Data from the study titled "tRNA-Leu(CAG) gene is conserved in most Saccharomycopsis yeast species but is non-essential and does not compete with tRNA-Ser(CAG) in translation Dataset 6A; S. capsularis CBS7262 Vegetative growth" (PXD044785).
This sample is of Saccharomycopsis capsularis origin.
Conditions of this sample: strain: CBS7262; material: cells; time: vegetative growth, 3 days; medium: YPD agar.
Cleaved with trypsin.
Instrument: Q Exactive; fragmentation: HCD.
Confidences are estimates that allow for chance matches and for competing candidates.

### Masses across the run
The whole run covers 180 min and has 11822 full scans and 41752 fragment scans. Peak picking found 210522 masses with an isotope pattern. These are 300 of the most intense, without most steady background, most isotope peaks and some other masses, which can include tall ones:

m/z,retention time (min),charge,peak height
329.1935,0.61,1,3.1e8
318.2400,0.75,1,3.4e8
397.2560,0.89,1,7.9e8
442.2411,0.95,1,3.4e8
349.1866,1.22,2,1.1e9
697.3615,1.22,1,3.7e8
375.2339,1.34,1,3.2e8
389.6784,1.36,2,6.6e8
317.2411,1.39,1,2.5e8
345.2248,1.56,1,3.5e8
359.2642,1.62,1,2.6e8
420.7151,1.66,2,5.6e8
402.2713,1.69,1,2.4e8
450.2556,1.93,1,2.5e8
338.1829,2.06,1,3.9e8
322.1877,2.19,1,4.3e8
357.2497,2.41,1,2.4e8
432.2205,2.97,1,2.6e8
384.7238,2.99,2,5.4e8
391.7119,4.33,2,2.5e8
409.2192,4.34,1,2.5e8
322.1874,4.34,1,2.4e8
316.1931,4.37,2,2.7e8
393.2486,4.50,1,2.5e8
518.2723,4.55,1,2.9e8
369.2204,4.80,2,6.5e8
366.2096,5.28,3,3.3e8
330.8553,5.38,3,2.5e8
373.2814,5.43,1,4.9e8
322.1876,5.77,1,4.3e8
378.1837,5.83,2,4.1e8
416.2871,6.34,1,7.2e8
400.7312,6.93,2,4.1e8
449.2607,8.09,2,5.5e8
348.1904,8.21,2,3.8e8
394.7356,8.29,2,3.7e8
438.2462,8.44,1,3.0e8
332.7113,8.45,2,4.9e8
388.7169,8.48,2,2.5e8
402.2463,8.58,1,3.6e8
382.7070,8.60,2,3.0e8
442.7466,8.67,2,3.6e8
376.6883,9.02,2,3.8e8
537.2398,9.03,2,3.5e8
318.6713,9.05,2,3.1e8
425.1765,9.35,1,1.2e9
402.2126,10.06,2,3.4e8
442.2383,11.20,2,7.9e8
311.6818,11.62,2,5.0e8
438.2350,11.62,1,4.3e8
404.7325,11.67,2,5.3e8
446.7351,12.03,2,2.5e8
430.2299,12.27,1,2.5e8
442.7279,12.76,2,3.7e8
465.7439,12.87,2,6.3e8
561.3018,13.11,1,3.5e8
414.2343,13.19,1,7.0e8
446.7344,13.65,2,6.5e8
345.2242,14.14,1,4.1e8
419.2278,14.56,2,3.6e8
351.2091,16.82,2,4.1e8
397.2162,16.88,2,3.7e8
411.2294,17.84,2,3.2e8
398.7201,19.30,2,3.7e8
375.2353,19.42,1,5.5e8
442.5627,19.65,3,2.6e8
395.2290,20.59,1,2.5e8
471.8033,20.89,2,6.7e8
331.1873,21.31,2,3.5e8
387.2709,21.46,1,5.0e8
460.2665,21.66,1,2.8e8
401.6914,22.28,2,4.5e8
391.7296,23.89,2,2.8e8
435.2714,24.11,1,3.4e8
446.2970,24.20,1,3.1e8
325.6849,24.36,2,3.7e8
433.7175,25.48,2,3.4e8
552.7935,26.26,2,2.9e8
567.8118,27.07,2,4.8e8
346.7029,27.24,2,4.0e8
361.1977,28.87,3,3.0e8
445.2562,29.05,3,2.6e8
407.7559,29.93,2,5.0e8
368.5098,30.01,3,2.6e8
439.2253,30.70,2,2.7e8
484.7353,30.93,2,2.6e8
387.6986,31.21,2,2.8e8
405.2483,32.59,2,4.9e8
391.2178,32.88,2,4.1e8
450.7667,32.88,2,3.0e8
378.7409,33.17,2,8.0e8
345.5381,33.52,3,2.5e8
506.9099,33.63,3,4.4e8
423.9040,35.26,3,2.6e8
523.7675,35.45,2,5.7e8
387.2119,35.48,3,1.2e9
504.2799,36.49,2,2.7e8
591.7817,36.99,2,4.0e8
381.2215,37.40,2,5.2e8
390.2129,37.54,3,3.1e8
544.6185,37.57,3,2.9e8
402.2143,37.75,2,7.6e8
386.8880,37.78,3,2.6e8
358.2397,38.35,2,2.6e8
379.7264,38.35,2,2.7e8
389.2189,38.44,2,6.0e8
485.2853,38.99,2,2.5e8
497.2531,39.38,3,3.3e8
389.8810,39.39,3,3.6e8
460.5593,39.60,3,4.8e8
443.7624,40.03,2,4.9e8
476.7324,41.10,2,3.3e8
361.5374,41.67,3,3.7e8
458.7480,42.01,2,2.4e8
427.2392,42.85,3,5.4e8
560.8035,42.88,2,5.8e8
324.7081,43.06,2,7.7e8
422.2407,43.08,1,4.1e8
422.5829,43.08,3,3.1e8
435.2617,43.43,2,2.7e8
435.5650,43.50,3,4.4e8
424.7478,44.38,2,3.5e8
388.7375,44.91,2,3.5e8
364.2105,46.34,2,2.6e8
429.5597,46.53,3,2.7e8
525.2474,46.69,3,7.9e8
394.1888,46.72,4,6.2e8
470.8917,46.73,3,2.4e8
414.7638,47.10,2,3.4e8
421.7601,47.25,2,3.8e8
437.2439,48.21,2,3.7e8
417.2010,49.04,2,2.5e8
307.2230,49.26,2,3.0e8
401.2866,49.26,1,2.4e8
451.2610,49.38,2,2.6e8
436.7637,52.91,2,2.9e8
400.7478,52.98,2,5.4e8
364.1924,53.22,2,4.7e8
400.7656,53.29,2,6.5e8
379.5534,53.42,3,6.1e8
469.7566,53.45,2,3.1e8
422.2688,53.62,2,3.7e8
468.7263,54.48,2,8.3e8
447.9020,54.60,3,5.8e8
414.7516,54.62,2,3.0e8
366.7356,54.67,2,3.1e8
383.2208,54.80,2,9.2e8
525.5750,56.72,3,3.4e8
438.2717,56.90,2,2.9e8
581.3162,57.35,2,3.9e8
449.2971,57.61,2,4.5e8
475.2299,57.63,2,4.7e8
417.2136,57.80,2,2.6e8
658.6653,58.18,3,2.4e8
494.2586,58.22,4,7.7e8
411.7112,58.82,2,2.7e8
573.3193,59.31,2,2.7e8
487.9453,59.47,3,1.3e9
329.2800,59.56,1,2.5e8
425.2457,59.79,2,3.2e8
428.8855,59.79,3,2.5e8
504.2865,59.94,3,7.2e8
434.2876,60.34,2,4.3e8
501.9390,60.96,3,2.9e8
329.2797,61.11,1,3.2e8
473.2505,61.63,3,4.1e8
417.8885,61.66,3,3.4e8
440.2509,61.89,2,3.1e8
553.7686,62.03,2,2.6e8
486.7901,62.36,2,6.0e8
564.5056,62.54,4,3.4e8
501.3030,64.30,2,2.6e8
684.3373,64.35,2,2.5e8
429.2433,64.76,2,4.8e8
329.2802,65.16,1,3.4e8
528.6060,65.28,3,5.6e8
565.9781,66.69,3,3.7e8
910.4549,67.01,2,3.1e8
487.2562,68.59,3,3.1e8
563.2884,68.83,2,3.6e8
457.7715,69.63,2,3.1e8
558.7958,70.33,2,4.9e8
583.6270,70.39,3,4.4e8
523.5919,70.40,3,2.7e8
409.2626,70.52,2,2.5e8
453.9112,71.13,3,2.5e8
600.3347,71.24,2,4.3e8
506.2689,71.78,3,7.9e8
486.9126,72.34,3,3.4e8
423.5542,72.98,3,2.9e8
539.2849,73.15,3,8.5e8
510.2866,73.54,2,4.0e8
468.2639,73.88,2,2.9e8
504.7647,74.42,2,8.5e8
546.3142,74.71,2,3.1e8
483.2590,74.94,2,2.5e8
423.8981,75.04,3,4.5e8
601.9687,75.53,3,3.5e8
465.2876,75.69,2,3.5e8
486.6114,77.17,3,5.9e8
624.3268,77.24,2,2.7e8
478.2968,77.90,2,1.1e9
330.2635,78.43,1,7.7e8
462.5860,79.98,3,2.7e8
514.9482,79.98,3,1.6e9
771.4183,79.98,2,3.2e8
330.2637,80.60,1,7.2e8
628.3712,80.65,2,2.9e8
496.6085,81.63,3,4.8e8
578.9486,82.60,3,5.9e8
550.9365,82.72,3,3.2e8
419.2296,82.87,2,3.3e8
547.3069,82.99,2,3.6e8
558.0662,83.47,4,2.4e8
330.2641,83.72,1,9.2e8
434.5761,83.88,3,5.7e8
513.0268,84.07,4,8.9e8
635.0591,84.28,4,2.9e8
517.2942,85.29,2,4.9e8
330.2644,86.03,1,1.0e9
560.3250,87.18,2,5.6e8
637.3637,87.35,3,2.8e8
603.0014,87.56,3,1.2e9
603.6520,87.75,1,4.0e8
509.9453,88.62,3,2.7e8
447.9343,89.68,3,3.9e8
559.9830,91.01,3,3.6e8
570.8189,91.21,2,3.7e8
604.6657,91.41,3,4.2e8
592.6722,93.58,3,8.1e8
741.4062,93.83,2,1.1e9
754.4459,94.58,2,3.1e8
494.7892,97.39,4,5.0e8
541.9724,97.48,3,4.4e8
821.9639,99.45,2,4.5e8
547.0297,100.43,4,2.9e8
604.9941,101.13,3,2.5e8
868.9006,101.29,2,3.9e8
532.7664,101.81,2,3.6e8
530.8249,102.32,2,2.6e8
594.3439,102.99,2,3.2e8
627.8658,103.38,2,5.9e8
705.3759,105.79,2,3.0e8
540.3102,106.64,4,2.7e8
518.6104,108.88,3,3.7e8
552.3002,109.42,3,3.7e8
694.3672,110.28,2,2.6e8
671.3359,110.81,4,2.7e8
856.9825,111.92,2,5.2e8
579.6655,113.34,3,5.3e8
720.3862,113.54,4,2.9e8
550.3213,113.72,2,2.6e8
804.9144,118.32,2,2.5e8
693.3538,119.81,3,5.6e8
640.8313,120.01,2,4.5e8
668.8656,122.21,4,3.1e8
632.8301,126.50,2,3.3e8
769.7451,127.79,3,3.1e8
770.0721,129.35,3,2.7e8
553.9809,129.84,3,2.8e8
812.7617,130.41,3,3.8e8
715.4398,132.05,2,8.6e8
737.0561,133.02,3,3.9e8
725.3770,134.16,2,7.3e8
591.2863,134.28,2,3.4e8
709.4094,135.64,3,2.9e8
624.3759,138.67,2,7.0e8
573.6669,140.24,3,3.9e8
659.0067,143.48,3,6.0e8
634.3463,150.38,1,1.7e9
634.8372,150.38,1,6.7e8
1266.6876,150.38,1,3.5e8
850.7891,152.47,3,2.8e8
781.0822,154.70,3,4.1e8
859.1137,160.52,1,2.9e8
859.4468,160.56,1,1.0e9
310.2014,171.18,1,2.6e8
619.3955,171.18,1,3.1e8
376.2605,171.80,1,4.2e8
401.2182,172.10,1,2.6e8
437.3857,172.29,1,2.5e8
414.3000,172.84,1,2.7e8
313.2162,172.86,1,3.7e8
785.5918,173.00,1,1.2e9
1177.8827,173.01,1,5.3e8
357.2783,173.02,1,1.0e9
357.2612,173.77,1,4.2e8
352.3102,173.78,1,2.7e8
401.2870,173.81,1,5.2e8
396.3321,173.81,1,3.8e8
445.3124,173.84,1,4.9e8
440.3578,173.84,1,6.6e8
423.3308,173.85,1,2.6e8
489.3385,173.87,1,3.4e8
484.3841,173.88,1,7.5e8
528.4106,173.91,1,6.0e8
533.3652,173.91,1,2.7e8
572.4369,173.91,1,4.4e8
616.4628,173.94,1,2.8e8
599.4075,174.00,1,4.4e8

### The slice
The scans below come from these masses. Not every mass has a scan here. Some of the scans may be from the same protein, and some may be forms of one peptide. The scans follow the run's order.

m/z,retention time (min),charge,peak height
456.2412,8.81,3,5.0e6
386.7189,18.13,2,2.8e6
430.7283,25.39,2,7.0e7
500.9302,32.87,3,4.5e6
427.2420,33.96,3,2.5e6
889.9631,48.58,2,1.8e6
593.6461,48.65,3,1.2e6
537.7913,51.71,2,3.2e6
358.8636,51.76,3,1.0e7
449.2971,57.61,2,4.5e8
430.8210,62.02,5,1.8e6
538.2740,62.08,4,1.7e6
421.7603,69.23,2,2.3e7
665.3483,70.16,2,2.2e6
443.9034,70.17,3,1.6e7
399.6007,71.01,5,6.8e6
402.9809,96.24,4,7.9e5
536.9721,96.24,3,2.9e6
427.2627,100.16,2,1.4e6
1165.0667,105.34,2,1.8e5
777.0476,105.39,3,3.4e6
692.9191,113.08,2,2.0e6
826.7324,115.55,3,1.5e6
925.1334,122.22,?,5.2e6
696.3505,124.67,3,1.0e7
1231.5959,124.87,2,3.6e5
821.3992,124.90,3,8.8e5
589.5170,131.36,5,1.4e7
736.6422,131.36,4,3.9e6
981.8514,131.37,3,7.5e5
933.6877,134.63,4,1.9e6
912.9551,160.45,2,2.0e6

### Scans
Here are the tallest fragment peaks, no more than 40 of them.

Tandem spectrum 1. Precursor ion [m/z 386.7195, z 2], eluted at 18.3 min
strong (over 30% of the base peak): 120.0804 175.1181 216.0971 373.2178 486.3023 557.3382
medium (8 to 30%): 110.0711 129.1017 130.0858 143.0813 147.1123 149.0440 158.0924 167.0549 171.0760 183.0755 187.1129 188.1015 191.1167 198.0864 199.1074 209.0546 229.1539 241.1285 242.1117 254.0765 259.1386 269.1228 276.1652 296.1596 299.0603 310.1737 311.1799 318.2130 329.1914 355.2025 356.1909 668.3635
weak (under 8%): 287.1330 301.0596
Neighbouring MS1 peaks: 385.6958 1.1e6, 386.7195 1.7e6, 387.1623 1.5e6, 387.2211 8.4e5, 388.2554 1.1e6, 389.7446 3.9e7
Peptide: NTAIPTR
How sure: high
From: Endoplasmic reticulum chaperone BIP (DASC09_044940, A0AAV5QRU0, Saccharomycopsis crataegensis)
Peak annotations: 175.1181 (y_1+), 276.1652 (y_2+), 373.2178 (y_3+), 486.3023 (y_4+), 557.3382 (y_5+), 216.0971 (b_2+), 287.1330 (b_3+), 158.0924 (y_1-NH3+), 356.1909 (y_3-NH3+), 198.0864 (b_2-H2O+), 269.1228 (b_3-H2O+), 188.1015 (a_2+), 259.1386 (a_3+), 199.1074 (int PT)

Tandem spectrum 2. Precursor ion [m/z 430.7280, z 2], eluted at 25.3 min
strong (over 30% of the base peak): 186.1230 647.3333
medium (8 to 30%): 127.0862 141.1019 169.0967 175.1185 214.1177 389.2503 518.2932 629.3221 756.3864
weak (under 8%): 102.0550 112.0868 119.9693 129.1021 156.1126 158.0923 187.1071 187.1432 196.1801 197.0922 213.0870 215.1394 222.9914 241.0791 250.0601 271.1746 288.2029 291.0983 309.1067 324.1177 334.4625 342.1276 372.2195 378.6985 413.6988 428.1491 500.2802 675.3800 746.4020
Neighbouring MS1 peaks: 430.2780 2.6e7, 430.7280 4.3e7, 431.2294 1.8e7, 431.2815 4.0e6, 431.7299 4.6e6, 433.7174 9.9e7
Peptide: NVEETLR
How sure: high
From: thioredoxin-dependent peroxiredoxin (DASC09_050550, A0AAV5QU28, Saccharomycopsis crataegensis)
Peak annotations: 175.1185 (y_1+), 288.2029 (y_2+), 389.2503 (y_3+), 518.2932 (y_4+), 647.3333 (y_5+), 746.4020 (y_6+), 214.1177 (b_2+), 158.0923 (y_1-NH3+), 271.1746 (y_2-NH3+), 372.2195 (y_3-NH3+), 500.2802 (y_4-H2O+), 629.3221 (y_5-H2O+), 197.0922 (b_2-NH3+), 186.1230 (a_2+), 187.1432 (int TL-CO), 215.1394 (int TL), 102.0550 (Imm-E), 112.0868 (Imm-R-NH3)

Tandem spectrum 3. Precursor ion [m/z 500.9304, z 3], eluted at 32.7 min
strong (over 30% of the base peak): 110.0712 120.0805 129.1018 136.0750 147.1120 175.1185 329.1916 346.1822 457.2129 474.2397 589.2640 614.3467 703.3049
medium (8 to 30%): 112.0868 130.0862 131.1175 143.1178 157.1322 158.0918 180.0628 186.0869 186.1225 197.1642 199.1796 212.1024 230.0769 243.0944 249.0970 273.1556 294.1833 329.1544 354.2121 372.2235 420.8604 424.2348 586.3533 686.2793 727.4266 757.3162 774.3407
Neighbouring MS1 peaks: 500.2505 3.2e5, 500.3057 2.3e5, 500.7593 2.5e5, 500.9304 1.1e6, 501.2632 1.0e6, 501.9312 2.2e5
Peptide: SGKVEILANDQGNR
How sure: high
From: Endoplasmic reticulum chaperone BIP (DASC09_044940, A0AAV5QRU0, Saccharomycopsis crataegensis)
Peak annotations: 175.1185 (y_1+), 346.1822 (y_3+), 474.2397 (y_4+), 589.2640 (y_5+), 703.3049 (y_6+), 774.3407 (y_7+), 273.1556 (b_3+), 372.2235 (b_4+), 614.3467 (b_6+), 727.4266 (b_7+), 158.0918 (y_1-NH3+), 329.1544 (y_3-NH3+), 457.2129 (y_4-NH3+), 686.2793 (y_6-NH3+), 757.3162 (y_7-NH3+), 354.2121 (b_4-H2O+), 586.3533 (a_6+), 186.0869 (int AN), 186.1225 (int GK), 230.0769 (int ND), 112.0868 (Imm-R-NH3)

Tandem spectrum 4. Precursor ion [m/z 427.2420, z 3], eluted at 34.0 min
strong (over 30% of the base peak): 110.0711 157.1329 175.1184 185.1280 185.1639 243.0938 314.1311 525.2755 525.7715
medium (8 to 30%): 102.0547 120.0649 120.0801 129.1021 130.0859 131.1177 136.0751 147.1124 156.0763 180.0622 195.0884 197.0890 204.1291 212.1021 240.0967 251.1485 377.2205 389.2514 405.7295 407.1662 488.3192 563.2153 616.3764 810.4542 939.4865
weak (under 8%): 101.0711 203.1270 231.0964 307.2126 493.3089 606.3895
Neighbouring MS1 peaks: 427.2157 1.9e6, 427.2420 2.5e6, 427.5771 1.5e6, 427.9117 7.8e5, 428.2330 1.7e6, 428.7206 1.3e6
Peptide: VLQEGHQVTLR
How sure: high
From: Sla2 protein (DASC09_053970, A0AAV5QU06, Saccharomycopsis crataegensis)
Peak annotations: 175.1184 (y_1+), 389.2514 (y_3+), 488.3192 (y_4+), 616.3764 (y_5+), 377.2205 (y_6++), 810.4542 (y_7+), 405.7295 (y_7++), 939.4865 (y_8+), 525.2755 (y_9-H2O++), 525.7715 (y_9-NH3++), 185.1639 (a_2+), 101.0711 (Imm-Q), 102.0547 (Imm-E), 110.0711 (Imm-H)

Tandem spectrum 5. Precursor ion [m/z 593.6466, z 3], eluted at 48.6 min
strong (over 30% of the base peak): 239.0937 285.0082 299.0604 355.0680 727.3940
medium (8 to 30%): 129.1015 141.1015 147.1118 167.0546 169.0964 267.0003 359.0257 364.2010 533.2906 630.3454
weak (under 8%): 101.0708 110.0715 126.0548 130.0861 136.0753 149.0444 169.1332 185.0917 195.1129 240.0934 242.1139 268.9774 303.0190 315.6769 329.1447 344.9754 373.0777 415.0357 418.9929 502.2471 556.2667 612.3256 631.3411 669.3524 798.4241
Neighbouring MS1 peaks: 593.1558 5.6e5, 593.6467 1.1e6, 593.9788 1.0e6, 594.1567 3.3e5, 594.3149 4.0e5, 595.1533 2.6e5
Peptide: APTASQLQSPAPPPSTTK
How sure: fairly high
From: Lipid-binding protein (DASC09_013650, A0AAV5QI27, Saccharomycopsis crataegensis)
Peak annotations: 147.1118 (y_1+), 533.2906 (y_5+), 630.3454 (y_6+), 315.6769 (y_6++), 727.3940 (y_7+), 364.2010 (y_7++), 798.4241 (y_8+), 612.3256 (y_12++), 169.0964 (b_2+), 556.2667 (b_6+), 669.3524 (b_7+), 129.1015 (y_1-H2O+), 130.0861 (y_1-NH3+), 141.1015 (a_2+), 101.0708 (Imm-Q)

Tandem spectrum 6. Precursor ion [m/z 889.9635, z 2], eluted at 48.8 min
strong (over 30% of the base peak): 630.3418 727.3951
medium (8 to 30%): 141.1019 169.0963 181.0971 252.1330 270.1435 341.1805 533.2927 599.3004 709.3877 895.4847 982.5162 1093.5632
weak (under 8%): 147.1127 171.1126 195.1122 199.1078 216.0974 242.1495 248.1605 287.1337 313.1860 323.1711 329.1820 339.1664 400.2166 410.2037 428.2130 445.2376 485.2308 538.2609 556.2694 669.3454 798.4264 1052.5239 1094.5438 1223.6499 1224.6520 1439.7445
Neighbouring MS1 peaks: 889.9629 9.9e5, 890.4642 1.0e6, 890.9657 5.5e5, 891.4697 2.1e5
The same neutral mass as scan 5, in a different charge state and at about the same time. The peaks in common include scan 5's b_2+, b_6+, b_7+, y_1+, y_5+, y_6+, y_7+ and y_8+.
Peptide: APTASQLQSPAPPPSTTK
How sure: high
From: Lipid-binding protein (DASC09_013650, A0AAV5QI27, Saccharomycopsis crataegensis)
Peak annotations: 147.1127 (y_1+), 248.1605 (y_2+), 533.2927 (y_5+), 630.3418 (y_6+), 727.3951 (y_7+), 798.4264 (y_8+), 895.4847 (y_9+), 982.5162 (y_10+), 1223.6499 (y_12+), 169.0963 (b_2+), 270.1435 (b_3+), 341.1805 (b_4+), 428.2130 (b_5+), 556.2694 (b_6+), 669.3454 (b_7+), 1052.5239 (b_11+), 709.3877 (y_7-H2O+), 252.1330 (b_3-H2O+), 323.1711 (b_4-H2O+), 410.2037 (b_5-H2O+), 538.2609 (b_6-H2O+), 141.1019 (a_2+), 242.1495 (a_3+), 313.1860 (a_4+), 400.2166 (a_5+), 171.1126 (int PT-CO), 181.0971 (int PT-H2O), 195.1122 (int PP), 199.1078 (int PT), 216.0974 (int SQ), 287.1337 (int ASQ), 329.1820 (int SQL), 485.2308 (int PTASQ), 1224.6520 (y_12+ isotope)

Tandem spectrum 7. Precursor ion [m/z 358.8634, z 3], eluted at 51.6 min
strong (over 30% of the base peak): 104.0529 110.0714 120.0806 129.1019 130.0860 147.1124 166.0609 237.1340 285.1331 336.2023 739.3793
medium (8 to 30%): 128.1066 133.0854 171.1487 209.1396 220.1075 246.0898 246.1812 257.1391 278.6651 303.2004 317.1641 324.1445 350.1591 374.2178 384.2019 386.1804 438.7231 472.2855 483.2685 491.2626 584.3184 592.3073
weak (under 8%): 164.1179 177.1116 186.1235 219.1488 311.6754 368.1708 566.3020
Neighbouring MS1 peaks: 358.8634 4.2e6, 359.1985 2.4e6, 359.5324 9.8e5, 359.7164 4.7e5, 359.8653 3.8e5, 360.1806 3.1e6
Peptide: VVHFTMGGVK
How sure: high
From: Cytochrome b5 heme-binding domain-containing protein (DASC09_027020, A0AAV5QLF2, Saccharomycopsis crataegensis)
Peak annotations: 147.1124 (y_1+), 246.1812 (y_2+), 303.2004 (y_3+), 491.2626 (y_5+), 592.3073 (y_6+), 739.3793 (y_7+), 438.7231 (y_8++), 336.2023 (b_3+), 483.2685 (b_4+), 584.3184 (b_5+), 129.1019 (y_1-H2O+), 130.0860 (y_1-NH3+), 566.3020 (b_5-H2O+), 171.1487 (a_2+), 209.1396 (int VH-CO), 237.1340 (int VH), 246.0898 (int MGG), 257.1391 (int HF-CO), 285.1331 (int HF), 368.1708 (int HFT-H2O), 384.2019 (int VHF), 386.1804 (int HFT), 104.0529 (Imm-M), 110.0714 (Imm-H), 120.0806 (Imm-F)

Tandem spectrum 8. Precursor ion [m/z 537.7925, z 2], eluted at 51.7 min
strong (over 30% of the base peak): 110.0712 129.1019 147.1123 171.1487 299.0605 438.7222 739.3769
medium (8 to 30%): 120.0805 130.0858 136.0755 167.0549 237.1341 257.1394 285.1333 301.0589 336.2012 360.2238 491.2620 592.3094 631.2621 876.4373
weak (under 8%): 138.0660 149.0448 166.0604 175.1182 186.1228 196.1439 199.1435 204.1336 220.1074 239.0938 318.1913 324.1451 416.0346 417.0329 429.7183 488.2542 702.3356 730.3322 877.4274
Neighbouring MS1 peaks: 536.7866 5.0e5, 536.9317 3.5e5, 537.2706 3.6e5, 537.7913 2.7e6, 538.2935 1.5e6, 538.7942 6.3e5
The same neutral mass as scan 7, at another charge and at about the same time. The peaks in common include that scan's b_3+, y_1+, y_5+, y_6+, y_7+ and y_8++.
Peptide: VVHFTMGGVK
How sure: high
From: Cytochrome b5 heme-binding domain-containing protein (DASC09_027020, A0AAV5QLF2, Saccharomycopsis crataegensis)
Peak annotations: 147.1123 (y_1+), 360.2238 (y_4+), 491.2620 (y_5+), 592.3094 (y_6+), 739.3769 (y_7+), 876.4373 (y_8+), 438.7222 (y_8++), 488.2542 (y_9++), 199.1435 (b_2+), 336.2012 (b_3+), 129.1019 (y_1-H2O+), 130.0858 (y_1-NH3+), 429.7183 (y_8-H2O++), 318.1913 (b_3-H2O+), 171.1487 (a_2+), 237.1341 (int VH), 257.1394 (int HF-CO), 285.1333 (int HF), 110.0712 (Imm-H), 120.0805 (Imm-F)

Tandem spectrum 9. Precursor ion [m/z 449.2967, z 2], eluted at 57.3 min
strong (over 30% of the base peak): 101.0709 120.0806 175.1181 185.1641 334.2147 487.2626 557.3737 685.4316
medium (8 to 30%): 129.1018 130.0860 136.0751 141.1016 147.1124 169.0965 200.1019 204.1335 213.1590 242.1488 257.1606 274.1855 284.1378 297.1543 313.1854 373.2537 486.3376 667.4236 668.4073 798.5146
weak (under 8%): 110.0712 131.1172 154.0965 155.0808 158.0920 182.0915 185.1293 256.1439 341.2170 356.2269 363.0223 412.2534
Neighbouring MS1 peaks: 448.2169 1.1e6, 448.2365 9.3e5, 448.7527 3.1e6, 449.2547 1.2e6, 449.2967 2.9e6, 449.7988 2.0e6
Peptide: VLQAIVVR
How sure: high
From: L17A (DASC09_032200, A0AAV5QMY5, Saccharomycopsis crataegensis)
Peak annotations: 175.1181 (y_1+), 274.1855 (y_2+), 373.2537 (y_3+), 486.3376 (y_4+), 557.3737 (y_5+), 685.4316 (y_6+), 798.5146 (y_7+), 213.1590 (b_2+), 341.2170 (b_3+), 412.2534 (b_4+), 158.0920 (y_1-NH3+), 257.1606 (y_2-NH3+), 356.2269 (y_3-NH3+), 668.4073 (y_6-NH3+), 185.1641 (a_2+), 185.1293 (int AI), 200.1019 (int QA), 242.1488 (int LQ), 313.1854 (int LQA), 101.0709 (Imm-Q)

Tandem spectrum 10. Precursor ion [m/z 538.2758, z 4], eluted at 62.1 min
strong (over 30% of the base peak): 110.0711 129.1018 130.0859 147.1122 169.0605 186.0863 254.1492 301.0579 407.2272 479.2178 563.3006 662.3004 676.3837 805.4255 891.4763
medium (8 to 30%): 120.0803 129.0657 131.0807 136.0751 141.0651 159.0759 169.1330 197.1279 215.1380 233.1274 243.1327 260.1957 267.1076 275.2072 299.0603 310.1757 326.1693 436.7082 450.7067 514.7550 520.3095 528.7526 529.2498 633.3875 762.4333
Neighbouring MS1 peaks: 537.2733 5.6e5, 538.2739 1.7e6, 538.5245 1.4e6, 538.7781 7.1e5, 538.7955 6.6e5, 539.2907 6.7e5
Peptide: RFGWDTHGVPVEHEIDKK
How sure: fairly high
From: Isoleucine--tRNA ligase, cytoplasmic (DASC09_033390, A0AAV5QNI8, Saccharomycopsis crataegensis)
Peak annotations: 147.1122 (y_1+), 275.2072 (y_2+), 662.3004 (b_5+), 450.7067 (b_7++), 479.2178 (b_8++), 528.7526 (b_9++), 129.1018 (y_1-H2O+), 130.0859 (y_1-NH3+), 254.1492 (int GVP), 326.1693 (int PVE), 110.0711 (Imm-H), 120.0803 (Imm-F), 529.2498 (b_9++ isotope)

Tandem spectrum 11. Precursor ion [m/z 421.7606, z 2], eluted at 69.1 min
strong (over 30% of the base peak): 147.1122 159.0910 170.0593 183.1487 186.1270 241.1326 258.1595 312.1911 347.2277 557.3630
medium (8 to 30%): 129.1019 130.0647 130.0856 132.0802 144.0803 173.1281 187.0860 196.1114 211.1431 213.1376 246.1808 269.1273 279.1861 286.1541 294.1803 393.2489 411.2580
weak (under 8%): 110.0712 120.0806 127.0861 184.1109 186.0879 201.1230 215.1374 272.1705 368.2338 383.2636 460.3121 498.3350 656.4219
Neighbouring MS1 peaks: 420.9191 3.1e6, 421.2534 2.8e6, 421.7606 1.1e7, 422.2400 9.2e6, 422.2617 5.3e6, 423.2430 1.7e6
Peptide: WVPLTVK
How sure: high
From: Isoleucine--tRNA ligase, cytoplasmic (DASC09_033390, A0AAV5QNI8, Saccharomycopsis crataegensis)
Peak annotations: 147.1122 (y_1+), 246.1808 (y_2+), 347.2277 (y_3+), 460.3121 (y_4+), 557.3630 (y_5+), 279.1861 (y_5++), 286.1541 (b_2+), 129.1019 (y_1-H2O+), 130.0856 (y_1-NH3+), 258.1595 (a_2+), 294.1803 (int PLT-H2O), 312.1911 (int PLT), 411.2580 (int VPLT), 159.0910 (Imm-W)

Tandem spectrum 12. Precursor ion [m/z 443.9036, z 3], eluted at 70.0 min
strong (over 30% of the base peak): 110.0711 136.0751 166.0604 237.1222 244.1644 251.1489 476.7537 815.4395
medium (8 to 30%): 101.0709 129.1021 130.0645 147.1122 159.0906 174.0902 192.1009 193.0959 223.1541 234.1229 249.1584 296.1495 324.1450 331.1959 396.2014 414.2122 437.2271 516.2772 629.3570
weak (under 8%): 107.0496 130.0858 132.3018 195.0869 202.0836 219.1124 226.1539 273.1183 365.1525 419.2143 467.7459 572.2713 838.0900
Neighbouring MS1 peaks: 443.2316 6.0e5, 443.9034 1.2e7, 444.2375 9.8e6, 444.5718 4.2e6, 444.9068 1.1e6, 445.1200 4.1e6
Peptide: TYIHWLANSPK
How sure: high
From: glutamine--tRNA ligase (DASC09_044010, A0AAV5QQR1, Saccharomycopsis crataegensis)
Peak annotations: 147.1122 (y_1+), 244.1644 (y_2+), 331.1959 (y_3+), 516.2772 (y_5+), 629.3570 (y_6+), 815.4395 (y_7+), 476.7537 (y_8++), 129.1021 (y_1-H2O+), 130.0858 (y_1-NH3+), 226.1539 (y_2-H2O+), 467.7459 (y_8-H2O++), 237.1222 (a_2+), 202.0836 (int NS), 223.1541 (int IH-CO), 251.1489 (int IH), 273.1183 (int ANS), 296.1495 (int HW-CO), 324.1450 (int HW), 414.2122 (int YIH), 437.2271 (int IHW), 110.0711 (Imm-H), 136.0751 (Imm-Y), 159.0906 (Imm-W)

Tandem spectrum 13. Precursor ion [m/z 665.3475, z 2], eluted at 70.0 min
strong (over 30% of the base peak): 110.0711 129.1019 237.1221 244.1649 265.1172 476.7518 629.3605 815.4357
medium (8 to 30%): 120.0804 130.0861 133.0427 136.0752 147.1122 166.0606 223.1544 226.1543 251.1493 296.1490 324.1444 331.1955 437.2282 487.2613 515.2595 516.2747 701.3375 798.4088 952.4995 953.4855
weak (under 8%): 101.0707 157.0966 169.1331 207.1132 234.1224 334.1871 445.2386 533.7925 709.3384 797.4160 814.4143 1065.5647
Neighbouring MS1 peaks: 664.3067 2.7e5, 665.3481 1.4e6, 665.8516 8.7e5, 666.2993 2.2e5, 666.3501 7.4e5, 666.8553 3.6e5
The same neutral mass as scan 12, in a different charge state and at about the same time. Recurring here: scan 12's y_1+, y_2+, y_3+, y_5+, y_6+, y_7+ and y_8++.
Peptide: TYIHWLANSPK
How sure: high
From: glutamine--tRNA ligase (DASC09_044010, A0AAV5QQR1, Saccharomycopsis crataegensis)
Peak annotations: 147.1122 (y_1+), 244.1649 (y_2+), 331.1955 (y_3+), 445.2386 (y_4+), 516.2747 (y_5+), 629.3605 (y_6+), 815.4357 (y_7+), 952.4995 (y_8+), 476.7518 (y_8++), 265.1172 (b_2+), 515.2595 (b_4+), 701.3375 (b_5+), 814.4143 (b_6+), 129.1019 (y_1-H2O+), 130.0861 (y_1-NH3+), 226.1543 (y_2-H2O+), 798.4088 (y_7-NH3+), 237.1221 (a_2+), 487.2613 (a_4+), 223.1544 (int IH-CO), 251.1493 (int IH), 296.1490 (int HW-CO), 324.1444 (int HW), 437.2282 (int IHW), 110.0711 (Imm-H), 136.0752 (Imm-Y)

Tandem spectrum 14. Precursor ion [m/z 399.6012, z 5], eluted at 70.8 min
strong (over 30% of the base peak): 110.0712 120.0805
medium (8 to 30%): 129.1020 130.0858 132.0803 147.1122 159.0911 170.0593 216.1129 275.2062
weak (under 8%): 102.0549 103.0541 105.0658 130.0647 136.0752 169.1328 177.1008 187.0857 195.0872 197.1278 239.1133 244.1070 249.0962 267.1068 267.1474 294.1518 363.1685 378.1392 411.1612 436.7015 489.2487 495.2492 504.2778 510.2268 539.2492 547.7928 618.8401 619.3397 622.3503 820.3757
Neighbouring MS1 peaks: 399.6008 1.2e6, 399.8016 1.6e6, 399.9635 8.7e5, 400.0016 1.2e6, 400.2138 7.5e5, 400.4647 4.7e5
Peptide: FGWDTHGVPVEHEIDKK
How sure: low
From: Isoleucine--tRNA ligase, cytoplasmic (DASC09_033390, A0AAV5QNI8, Saccharomycopsis crataegensis), if the peptide is right
Peak annotations: 147.1122 (y_1+), 275.2062 (y_2+), 547.7928 (y_9++), 129.1020 (y_1-H2O+), 130.0858 (y_1-NH3+), 187.0857 (b_2-H2O+), 177.1008 (a_2+), 169.1328 (int VP-CO), 195.0872 (int HG), 197.1278 (int VP), 216.1129 (int GW-CO), 239.1133 (int TH), 244.1070 (int GW), 249.0962 (int EH-H2O), 267.1068 (int EH), 411.1612 (int DTHG), 102.0549 (Imm-E), 110.0712 (Imm-H), 120.0805 (Imm-F), 159.0911 (Imm-W)

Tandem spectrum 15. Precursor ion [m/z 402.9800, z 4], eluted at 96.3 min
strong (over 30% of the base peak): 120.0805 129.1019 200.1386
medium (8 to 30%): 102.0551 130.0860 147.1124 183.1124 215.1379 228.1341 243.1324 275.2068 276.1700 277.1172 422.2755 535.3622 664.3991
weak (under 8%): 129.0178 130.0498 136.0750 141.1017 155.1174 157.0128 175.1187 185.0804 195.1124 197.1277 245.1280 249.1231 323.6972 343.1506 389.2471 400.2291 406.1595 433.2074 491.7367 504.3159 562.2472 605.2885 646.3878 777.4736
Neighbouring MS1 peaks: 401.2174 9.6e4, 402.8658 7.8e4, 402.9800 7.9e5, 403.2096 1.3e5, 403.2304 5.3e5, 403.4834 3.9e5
Peptide: AKFEELNIELFKK
How sure: high
From: Endoplasmic reticulum chaperone BIP (DASC09_044940, A0AAV5QRU0, Saccharomycopsis crataegensis)
Peak annotations: 147.1124 (y_1+), 275.2068 (y_2+), 422.2755 (y_3+), 535.3622 (y_4+), 664.3991 (y_5+), 777.4736 (y_6+), 389.2471 (y_6++), 200.1386 (b_2+), 605.2885 (b_5+), 129.1019 (y_1-H2O+), 130.0860 (y_1-NH3+), 646.3878 (y_5-H2O+), 323.6972 (y_5-H2O++), 183.1124 (b_2-NH3+), 215.1379 (int EL-CO), 228.1341 (int LN), 243.1324 (int EL), 249.1231 (int FE-CO), 276.1700 (int KF), 277.1172 (int FE), 406.1595 (int FEE), 102.0551 (Imm-E), 120.0805 (Imm-F)

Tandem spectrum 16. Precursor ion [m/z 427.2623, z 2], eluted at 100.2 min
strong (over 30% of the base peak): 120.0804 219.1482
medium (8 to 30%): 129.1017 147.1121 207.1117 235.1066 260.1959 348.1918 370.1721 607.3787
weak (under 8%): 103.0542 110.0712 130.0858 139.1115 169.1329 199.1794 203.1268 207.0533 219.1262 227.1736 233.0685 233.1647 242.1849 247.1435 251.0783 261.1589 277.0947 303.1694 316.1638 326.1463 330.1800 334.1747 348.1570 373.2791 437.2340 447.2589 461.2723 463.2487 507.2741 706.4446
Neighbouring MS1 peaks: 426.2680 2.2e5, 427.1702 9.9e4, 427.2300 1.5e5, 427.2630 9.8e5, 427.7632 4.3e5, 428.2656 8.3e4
Peptide: no peptide assigned

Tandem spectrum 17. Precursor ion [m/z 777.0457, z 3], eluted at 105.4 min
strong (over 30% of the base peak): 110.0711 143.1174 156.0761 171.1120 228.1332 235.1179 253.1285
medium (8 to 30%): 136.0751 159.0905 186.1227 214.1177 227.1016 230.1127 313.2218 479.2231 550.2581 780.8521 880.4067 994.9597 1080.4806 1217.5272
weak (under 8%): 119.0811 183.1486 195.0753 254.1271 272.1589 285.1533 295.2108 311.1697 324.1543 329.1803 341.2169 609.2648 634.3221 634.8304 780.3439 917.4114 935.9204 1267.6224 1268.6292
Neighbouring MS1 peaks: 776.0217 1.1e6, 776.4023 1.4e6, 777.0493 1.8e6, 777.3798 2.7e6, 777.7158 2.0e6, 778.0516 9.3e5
Peptide: GLGITQSLGWVHYETHAPEPH
How sure: high
From: Cyclin-dependent kinases regulatory subunit (DASC09_017630, A0AAV5QJW8, Saccharomycopsis crataegensis)
Peak annotations: 156.0761 (y_1+), 253.1285 (y_2+), 479.2231 (y_4+), 550.2581 (y_5+), 917.4114 (y_8+), 1217.5272 (y_10+), 609.2648 (y_10++), 780.3439 (y_13++), 880.4067 (y_15++), 994.9597 (y_17++), 171.1120 (b_2+), 228.1332 (b_3+), 341.2169 (b_4+), 235.1179 (y_2-H2O+), 935.9204 (y_16-NH3++), 143.1174 (a_2+), 313.2218 (a_4+), 227.1016 (int PE), 230.1127 (int TQ), 272.1589 (int GIT), 311.1697 (int QSL-H2O), 324.1543 (int PEP), 329.1803 (int QSL), 110.0711 (Imm-H), 136.0751 (Imm-Y), 159.0905 (Imm-W), 780.8521 (y_13++ isotope)

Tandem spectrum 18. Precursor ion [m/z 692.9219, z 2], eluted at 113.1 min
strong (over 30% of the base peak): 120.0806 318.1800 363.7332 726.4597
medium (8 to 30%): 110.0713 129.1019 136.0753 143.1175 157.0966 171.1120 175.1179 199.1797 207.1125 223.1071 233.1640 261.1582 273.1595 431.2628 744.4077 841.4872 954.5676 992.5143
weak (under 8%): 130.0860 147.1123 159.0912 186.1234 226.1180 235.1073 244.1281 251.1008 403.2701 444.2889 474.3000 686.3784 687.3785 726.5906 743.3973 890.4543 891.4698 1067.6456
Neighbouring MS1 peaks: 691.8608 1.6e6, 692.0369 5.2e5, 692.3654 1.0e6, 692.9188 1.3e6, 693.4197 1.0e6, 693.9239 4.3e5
Peptide: GIFIIDPK[+57.0215]GVLR
How sure: medium
From: thioredoxin-dependent peroxiredoxin (DASC09_050550, A0AAV5QU28, Saccharomycopsis crataegensis), if the peptide is right
Peak annotations: 175.1179 (y_1+), 444.2889 (y_4+), 726.4597 (y_6+), 363.7332 (y_6++), 841.4872 (y_7+), 954.5676 (y_8+), 1067.6456 (y_9+), 171.1120 (b_2+), 318.1800 (b_3+), 431.2628 (b_4+), 143.1175 (a_2+), 403.2701 (a_4+), 129.1019 (int GV-CO), 157.0966 (int GV), 233.1640 (int IF-CO), 261.1582 (int IF), 120.0806 (Imm-F)

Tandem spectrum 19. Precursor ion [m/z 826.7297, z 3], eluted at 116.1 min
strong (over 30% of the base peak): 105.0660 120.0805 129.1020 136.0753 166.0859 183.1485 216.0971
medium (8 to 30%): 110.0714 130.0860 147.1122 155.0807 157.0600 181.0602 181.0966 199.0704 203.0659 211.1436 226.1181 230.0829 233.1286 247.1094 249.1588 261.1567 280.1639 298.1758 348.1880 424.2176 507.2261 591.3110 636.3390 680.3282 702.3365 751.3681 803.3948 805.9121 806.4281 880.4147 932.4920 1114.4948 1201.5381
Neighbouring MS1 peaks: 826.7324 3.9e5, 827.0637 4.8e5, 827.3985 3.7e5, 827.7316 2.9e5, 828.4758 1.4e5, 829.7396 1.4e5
Peptide: VM[+15.9949]PYSTGLTTPLSSFEAQQNYK
How sure: fairly high
From: Isoleucine--tRNA ligase, cytoplasmic (DASC09_033390, A0AAV5QNI8, Saccharomycopsis crataegensis)
Peak annotations: 147.1122 (y_1+), 424.2176 (y_3+), 680.3282 (y_5+), 751.3681 (y_6+), 880.4147 (y_7+), 1114.4948 (y_9+), 1201.5381 (y_10+), 247.1094 (b_2+), 507.2261 (b_4+), 129.1020 (y_1-H2O+), 130.0860 (y_1-NH3+), 280.1639 (b_3-CH4SO+), 298.1758 (int PLS), 120.0805 (Imm-F), 136.0753 (Imm-Y)

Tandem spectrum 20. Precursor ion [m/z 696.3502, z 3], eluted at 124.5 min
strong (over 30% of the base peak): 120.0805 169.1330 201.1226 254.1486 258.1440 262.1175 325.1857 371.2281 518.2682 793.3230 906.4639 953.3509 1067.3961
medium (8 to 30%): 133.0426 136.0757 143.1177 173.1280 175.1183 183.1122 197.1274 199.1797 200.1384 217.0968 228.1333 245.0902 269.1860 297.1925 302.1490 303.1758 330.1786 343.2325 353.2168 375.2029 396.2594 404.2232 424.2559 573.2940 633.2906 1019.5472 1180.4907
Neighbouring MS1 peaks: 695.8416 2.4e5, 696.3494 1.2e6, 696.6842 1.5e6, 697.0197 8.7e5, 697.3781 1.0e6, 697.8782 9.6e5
Peptide: unassigned

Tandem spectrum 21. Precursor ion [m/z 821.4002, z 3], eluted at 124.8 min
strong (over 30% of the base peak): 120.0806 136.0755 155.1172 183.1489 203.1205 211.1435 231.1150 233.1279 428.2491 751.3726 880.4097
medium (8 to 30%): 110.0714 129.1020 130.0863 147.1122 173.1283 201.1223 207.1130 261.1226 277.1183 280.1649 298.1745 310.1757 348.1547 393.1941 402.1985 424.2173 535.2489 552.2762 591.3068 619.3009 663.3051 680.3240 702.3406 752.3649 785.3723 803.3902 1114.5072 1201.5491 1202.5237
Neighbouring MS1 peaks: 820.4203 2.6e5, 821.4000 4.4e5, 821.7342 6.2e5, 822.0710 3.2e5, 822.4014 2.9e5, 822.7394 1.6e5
Against scan 19, the neutral mass is about 15.99 Da lighter. Recurring here: scan 19's y_1+, y_3+, y_5+, y_6+, y_7+, y_9+ and y_10+. Shifted by that mass: scan 19's b_2+ to 231.1150.
Peptide: VMPYSTGLTTPLSSFEAQQNYK
How sure: fairly high
From: Isoleucine--tRNA ligase, cytoplasmic (DASC09_033390, A0AAV5QNI8, Saccharomycopsis crataegensis)
Peak annotations: 147.1122 (y_1+), 310.1757 (y_2+), 424.2173 (y_3+), 552.2762 (y_4+), 680.3240 (y_5+), 751.3726 (y_6+), 880.4097 (y_7+), 1114.5072 (y_9+), 1201.5491 (y_10+), 231.1150 (b_2+), 129.1020 (y_1-H2O+), 130.0863 (y_1-NH3+), 535.2489 (y_4-NH3+), 663.3051 (y_5-NH3+), 203.1205 (a_2+), 173.1283 (int LS-CO), 183.1489 (int PL-CO), 201.1223 (int LS), 211.1435 (int PL), 233.1279 (int PY-CO), 261.1226 (int PY), 277.1183 (int FE), 280.1649 (int PLS-H2O), 298.1745 (int PLS), 348.1547 (int PYS), 120.0806 (Imm-F), 136.0755 (Imm-Y)

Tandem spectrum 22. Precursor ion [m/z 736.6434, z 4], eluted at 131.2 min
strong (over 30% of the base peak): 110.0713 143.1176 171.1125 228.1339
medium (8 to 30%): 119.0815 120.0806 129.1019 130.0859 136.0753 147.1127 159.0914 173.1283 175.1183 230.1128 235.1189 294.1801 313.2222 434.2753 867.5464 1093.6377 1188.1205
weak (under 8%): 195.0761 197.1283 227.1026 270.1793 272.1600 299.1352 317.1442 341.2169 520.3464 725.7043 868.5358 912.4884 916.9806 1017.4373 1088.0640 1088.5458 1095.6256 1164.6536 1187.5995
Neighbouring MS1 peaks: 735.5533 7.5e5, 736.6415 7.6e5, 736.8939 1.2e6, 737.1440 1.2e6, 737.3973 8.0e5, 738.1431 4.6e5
Relative to scan 17, the neutral mass is about 614.43 Da heavier. Recurring here: scan 17's b_2+, b_3+ and b_4+. Moved by the same mass: that scan's y_2+ to 867.5464 (y_7+ here), y_4+ to 1093.6377 (y_9+ here).
Peptide: GLGITQSLGWVHYETHAPEPHILLFK
How sure: fairly high
From: Cyclin-dependent kinases regulatory subunit (DASC09_017630, A0AAV5QJW8, Saccharomycopsis crataegensis)
Peak annotations: 147.1127 (y_1+), 294.1801 (y_2+), 520.3464 (y_4+), 867.5464 (y_7+), 434.2753 (y_7++), 1093.6377 (y_9+), 171.1125 (b_2+), 228.1339 (b_3+), 341.2169 (b_4+), 129.1019 (y_1-H2O+), 130.0859 (y_1-NH3+), 143.1176 (a_2+), 313.2222 (a_4+), 227.1026 (int PE), 230.1128 (int TQ), 235.1189 (int PH), 272.1600 (int GIT), 299.1352 (int TQS-H2O), 317.1442 (int TQS), 110.0713 (Imm-H), 120.0806 (Imm-F), 136.0753 (Imm-Y), 159.0914 (Imm-W)

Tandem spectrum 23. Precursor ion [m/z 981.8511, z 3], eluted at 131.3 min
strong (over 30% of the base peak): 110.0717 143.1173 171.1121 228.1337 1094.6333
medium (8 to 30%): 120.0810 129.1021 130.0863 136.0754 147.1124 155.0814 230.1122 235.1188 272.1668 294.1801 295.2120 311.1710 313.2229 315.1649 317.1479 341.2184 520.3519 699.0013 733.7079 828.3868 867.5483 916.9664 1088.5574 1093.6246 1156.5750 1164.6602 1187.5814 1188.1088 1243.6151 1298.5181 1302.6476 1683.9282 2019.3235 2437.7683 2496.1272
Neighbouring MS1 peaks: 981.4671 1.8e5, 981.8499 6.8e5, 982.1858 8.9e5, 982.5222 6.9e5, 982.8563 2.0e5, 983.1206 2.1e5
The same neutral mass as scan 22, in a different charge state and at about the same time. Recurring here: scan 22's b_2+, b_3+, b_4+, y_1+, y_2+, y_4+, y_7+ and y_9+.
Peptide: GLGITQSLGWVHYETHAPEPHILLFK
How sure: fairly high
From: Cyclin-dependent kinases regulatory subunit (DASC09_017630, A0AAV5QJW8, Saccharomycopsis crataegensis)
Peak annotations: 147.1124 (y_1+), 294.1801 (y_2+), 520.3519 (y_4+), 867.5483 (y_7+), 1093.6246 (y_9+), 1164.6602 (y_10+), 171.1121 (b_2+), 228.1337 (b_3+), 341.2184 (b_4+), 129.1021 (y_1-H2O+), 130.0863 (y_1-NH3+), 916.9664 (b_17-H2O++), 143.1173 (a_2+), 313.2229 (a_4+), 230.1122 (int TQ), 235.1188 (int PH), 110.0717 (Imm-H), 120.0810 (Imm-F), 136.0754 (Imm-Y), 1094.6333 (y_9+ isotope)

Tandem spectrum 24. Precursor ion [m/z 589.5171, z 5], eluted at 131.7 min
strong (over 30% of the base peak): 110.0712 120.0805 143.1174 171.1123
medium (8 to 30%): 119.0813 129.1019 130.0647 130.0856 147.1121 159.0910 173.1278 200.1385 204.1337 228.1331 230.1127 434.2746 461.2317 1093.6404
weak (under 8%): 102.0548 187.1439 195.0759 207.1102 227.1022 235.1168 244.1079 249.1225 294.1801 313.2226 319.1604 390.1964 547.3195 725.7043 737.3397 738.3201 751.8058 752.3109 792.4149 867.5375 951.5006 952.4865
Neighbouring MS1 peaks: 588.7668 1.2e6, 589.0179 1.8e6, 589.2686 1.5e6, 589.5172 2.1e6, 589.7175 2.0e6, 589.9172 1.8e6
The same neutral mass as scan 22, in a different charge state and at about the same time. Shared peaks include that scan's b_2+, b_3+, y_1+, y_2+, y_7+, y_7++ and y_9+.
Peptide: GLGITQSLGWVHYETHAPEPHILLFK
How sure: fairly high
From: Cyclin-dependent kinases regulatory subunit (DASC09_017630, A0AAV5QJW8, Saccharomycopsis crataegensis)
Peak annotations: 147.1121 (y_1+), 294.1801 (y_2+), 204.1337 (y_3++), 867.5375 (y_7+), 434.2746 (y_7++), 1093.6404 (y_9+), 547.3195 (y_9++), 171.1123 (b_2+), 228.1331 (b_3+), 129.1019 (y_1-H2O+), 130.0856 (y_1-NH3+), 143.1174 (a_2+), 200.1385 (a_3+), 227.1022 (int PE), 230.1127 (int TQ), 235.1168 (int PH), 244.1079 (int GW), 102.0548 (Imm-E), 110.0712 (Imm-H), 120.0805 (Imm-F), 159.0910 (Imm-W)

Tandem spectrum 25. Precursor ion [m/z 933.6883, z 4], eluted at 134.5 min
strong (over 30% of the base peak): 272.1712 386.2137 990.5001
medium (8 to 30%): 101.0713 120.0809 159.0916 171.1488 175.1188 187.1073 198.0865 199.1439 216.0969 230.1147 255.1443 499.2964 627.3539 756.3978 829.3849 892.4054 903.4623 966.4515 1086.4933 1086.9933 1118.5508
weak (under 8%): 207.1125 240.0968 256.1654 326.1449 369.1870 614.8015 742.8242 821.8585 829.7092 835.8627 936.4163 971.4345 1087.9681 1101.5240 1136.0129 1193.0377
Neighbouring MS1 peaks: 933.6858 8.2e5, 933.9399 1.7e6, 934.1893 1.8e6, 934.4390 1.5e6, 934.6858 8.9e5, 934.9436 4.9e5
Peptide: VVGWYHSHPGFGC[+57.0215]WLSSVDVNTQQSFEQLNPR
How sure: high
From: Proteasome regulatory particle lid subunit (DASC09_020860, A0AAV5QJB0, Saccharomycopsis crataegensis)
Peak annotations: 175.1188 (y_1+), 272.1712 (y_2+), 386.2137 (y_3+), 499.2964 (y_4+), 627.3539 (y_5+), 756.3978 (y_6+), 903.4623 (y_7+), 990.5001 (y_8+), 1118.5508 (y_9+), 199.1439 (b_2+), 256.1654 (b_3+), 829.3849 (b_7+), 966.4515 (b_8+), 742.8242 (b_13++), 835.8627 (b_14++), 892.4054 (b_15++), 1086.4933 (b_19++), 1136.0129 (b_20++), 1193.0377 (b_21++), 255.1443 (y_2-NH3+), 369.1870 (y_3-NH3+), 1101.5240 (y_9-NH3+), 614.8015 (y_10-H2O++), 171.1488 (a_2+), 187.1073 (int SV), 198.0865 (int NT-H2O), 216.0969 (int NT), 101.0713 (Imm-Q), 120.0809 (Imm-F), 159.0916 (Imm-W), 1086.9933 (b_19++ isotope)

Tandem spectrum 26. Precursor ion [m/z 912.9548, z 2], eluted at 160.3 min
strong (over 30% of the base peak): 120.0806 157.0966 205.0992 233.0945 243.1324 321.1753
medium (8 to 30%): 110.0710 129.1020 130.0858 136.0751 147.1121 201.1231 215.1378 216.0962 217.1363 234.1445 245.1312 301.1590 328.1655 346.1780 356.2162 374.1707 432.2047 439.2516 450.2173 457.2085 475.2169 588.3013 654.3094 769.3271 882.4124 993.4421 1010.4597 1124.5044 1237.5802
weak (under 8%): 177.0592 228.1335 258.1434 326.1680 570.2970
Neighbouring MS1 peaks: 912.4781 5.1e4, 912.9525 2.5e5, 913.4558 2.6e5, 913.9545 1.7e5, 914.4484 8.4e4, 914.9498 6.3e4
Peptide: TMLELLNQLDGFESSK
How sure: high
From: 26S proteasome regulatory subunit 8 homolog (DASC09_032430, A0AAV5QMB4, Saccharomycopsis crataegensis)
Peak annotations: 147.1121 (y_1+), 234.1445 (y_2+), 321.1753 (y_3+), 450.2173 (y_4+), 654.3094 (y_6+), 769.3271 (y_7+), 882.4124 (y_8+), 1010.4597 (y_9+), 1124.5044 (y_10+), 233.0945 (b_2+), 346.1780 (b_3+), 475.2169 (b_4+), 588.3013 (b_5+), 129.1020 (y_1-H2O+), 130.0858 (y_1-NH3+), 432.2047 (y_4-H2O+), 993.4421 (y_9-NH3+), 328.1655 (b_3-H2O+), 457.2085 (b_4-H2O+), 570.2970 (b_5-H2O+), 205.0992 (a_2+), 215.1378 (int LE-CO), 217.1363 (int ML-CO), 228.1335 (int LN), 243.1324 (int LE), 245.1312 (int ML), 356.2162 (int LEL), 374.1707 (int MLE), 120.0806 (Imm-F)

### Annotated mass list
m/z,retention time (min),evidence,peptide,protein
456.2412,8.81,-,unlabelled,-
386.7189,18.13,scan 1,NTAIPTR,Endoplasmic reticulum chaperone BIP (A0AAV5QRU0)
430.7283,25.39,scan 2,NVEETLR,thioredoxin-dependent peroxiredoxin (A0AAV5QU28)
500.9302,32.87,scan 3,SGKVEILANDQGNR,Endoplasmic reticulum chaperone BIP (A0AAV5QRU0)
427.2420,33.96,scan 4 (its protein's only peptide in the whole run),VLQEGHQVTLR,Sla2 protein (A0AAV5QU06) (rests on one peptide)
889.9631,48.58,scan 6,APTASQLQSPAPPPSTTK,Lipid-binding protein (A0AAV5QI27)
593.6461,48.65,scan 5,APTASQLQSPAPPPSTTK,Lipid-binding protein (A0AAV5QI27)
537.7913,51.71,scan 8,VVHFTMGGVK,Cytochrome b5 heme-binding domain-containing protein (A0AAV5QLF2)
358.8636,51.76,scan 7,VVHFTMGGVK,Cytochrome b5 heme-binding domain-containing protein (A0AAV5QLF2)
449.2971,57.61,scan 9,VLQAIVVR,L17A (A0AAV5QMY5)
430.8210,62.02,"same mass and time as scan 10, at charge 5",RFGWDTHGVPVEHEIDKK,"Isoleucine--tRNA ligase, cytoplasmic (A0AAV5QNI8)"
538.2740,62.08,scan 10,RFGWDTHGVPVEHEIDKK,"Isoleucine--tRNA ligase, cytoplasmic (A0AAV5QNI8)"
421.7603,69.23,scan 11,WVPLTVK,"Isoleucine--tRNA ligase, cytoplasmic (A0AAV5QNI8)"
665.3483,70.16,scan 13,TYIHWLANSPK,glutamine--tRNA ligase (A0AAV5QQR1)
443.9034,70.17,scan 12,TYIHWLANSPK,glutamine--tRNA ligase (A0AAV5QQR1)
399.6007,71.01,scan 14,FGWDTHGVPVEHEIDKK (uncertain),"Isoleucine--tRNA ligase, cytoplasmic (A0AAV5QNI8), if the peptide is right"
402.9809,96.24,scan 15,AKFEELNIELFKK,Endoplasmic reticulum chaperone BIP (A0AAV5QRU0)
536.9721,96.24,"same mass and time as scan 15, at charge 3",AKFEELNIELFKK,Endoplasmic reticulum chaperone BIP (A0AAV5QRU0)
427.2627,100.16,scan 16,unlabelled,-
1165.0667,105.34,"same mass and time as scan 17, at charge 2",GLGITQSLGWVHYETHAPEPH,Cyclin-dependent kinases regulatory subunit (A0AAV5QJW8)
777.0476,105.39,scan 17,GLGITQSLGWVHYETHAPEPH,Cyclin-dependent kinases regulatory subunit (A0AAV5QJW8)
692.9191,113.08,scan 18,GIFIIDPK[+57.0215]GVLR (uncertain),"thioredoxin-dependent peroxiredoxin (A0AAV5QU28), if the peptide is right"
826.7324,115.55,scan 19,VM[+15.9949]PYSTGLTTPLSSFEAQQNYK,"Isoleucine--tRNA ligase, cytoplasmic (A0AAV5QNI8)"
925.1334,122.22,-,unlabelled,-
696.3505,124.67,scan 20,unlabelled,-
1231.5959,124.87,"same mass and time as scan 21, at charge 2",VMPYSTGLTTPLSSFEAQQNYK,"Isoleucine--tRNA ligase, cytoplasmic (A0AAV5QNI8)"
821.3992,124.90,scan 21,VMPYSTGLTTPLSSFEAQQNYK,"Isoleucine--tRNA ligase, cytoplasmic (A0AAV5QNI8)"
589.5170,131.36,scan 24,GLGITQSLGWVHYETHAPEPHILLFK,Cyclin-dependent kinases regulatory subunit (A0AAV5QJW8)
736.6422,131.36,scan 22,GLGITQSLGWVHYETHAPEPHILLFK,Cyclin-dependent kinases regulatory subunit (A0AAV5QJW8)
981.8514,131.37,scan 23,GLGITQSLGWVHYETHAPEPHILLFK,Cyclin-dependent kinases regulatory subunit (A0AAV5QJW8)
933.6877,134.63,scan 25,VVGWYHSHPGFGC[+57.0215]WLSSVDVNTQQSFEQLNPR,Proteasome regulatory particle lid subunit (A0AAV5QJB0)
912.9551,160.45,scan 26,TMLELLNQLDGFESSK,26S proteasome regulatory subunit 8 homolog (A0AAV5QMB4)

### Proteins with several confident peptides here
- Scans 1, 3 and 15: 3 peptides of Endoplasmic reticulum chaperone BIP (DASC09_044940, A0AAV5QRU0, Saccharomycopsis crataegensis). These scans cover residues 64-77, 339-351 and 454-460 of its 675 residues.
- Scans 10, 11, 19 and 21: 3 peptides of Isoleucine--tRNA ligase, cytoplasmic (DASC09_033390, A0AAV5QNI8, Saccharomycopsis crataegensis). These scans cover residues 83-100, 179-200 and 438-444 of its 1074 residues. Scan 14 may belong here too.
- Scans 17, 22, 23 and 24: 2 peptides of Cyclin-dependent kinases regulatory subunit (DASC09_017630, A0AAV5QJW8, Saccharomycopsis crataegensis). These scans cover residues 71-96 of its 100 residues.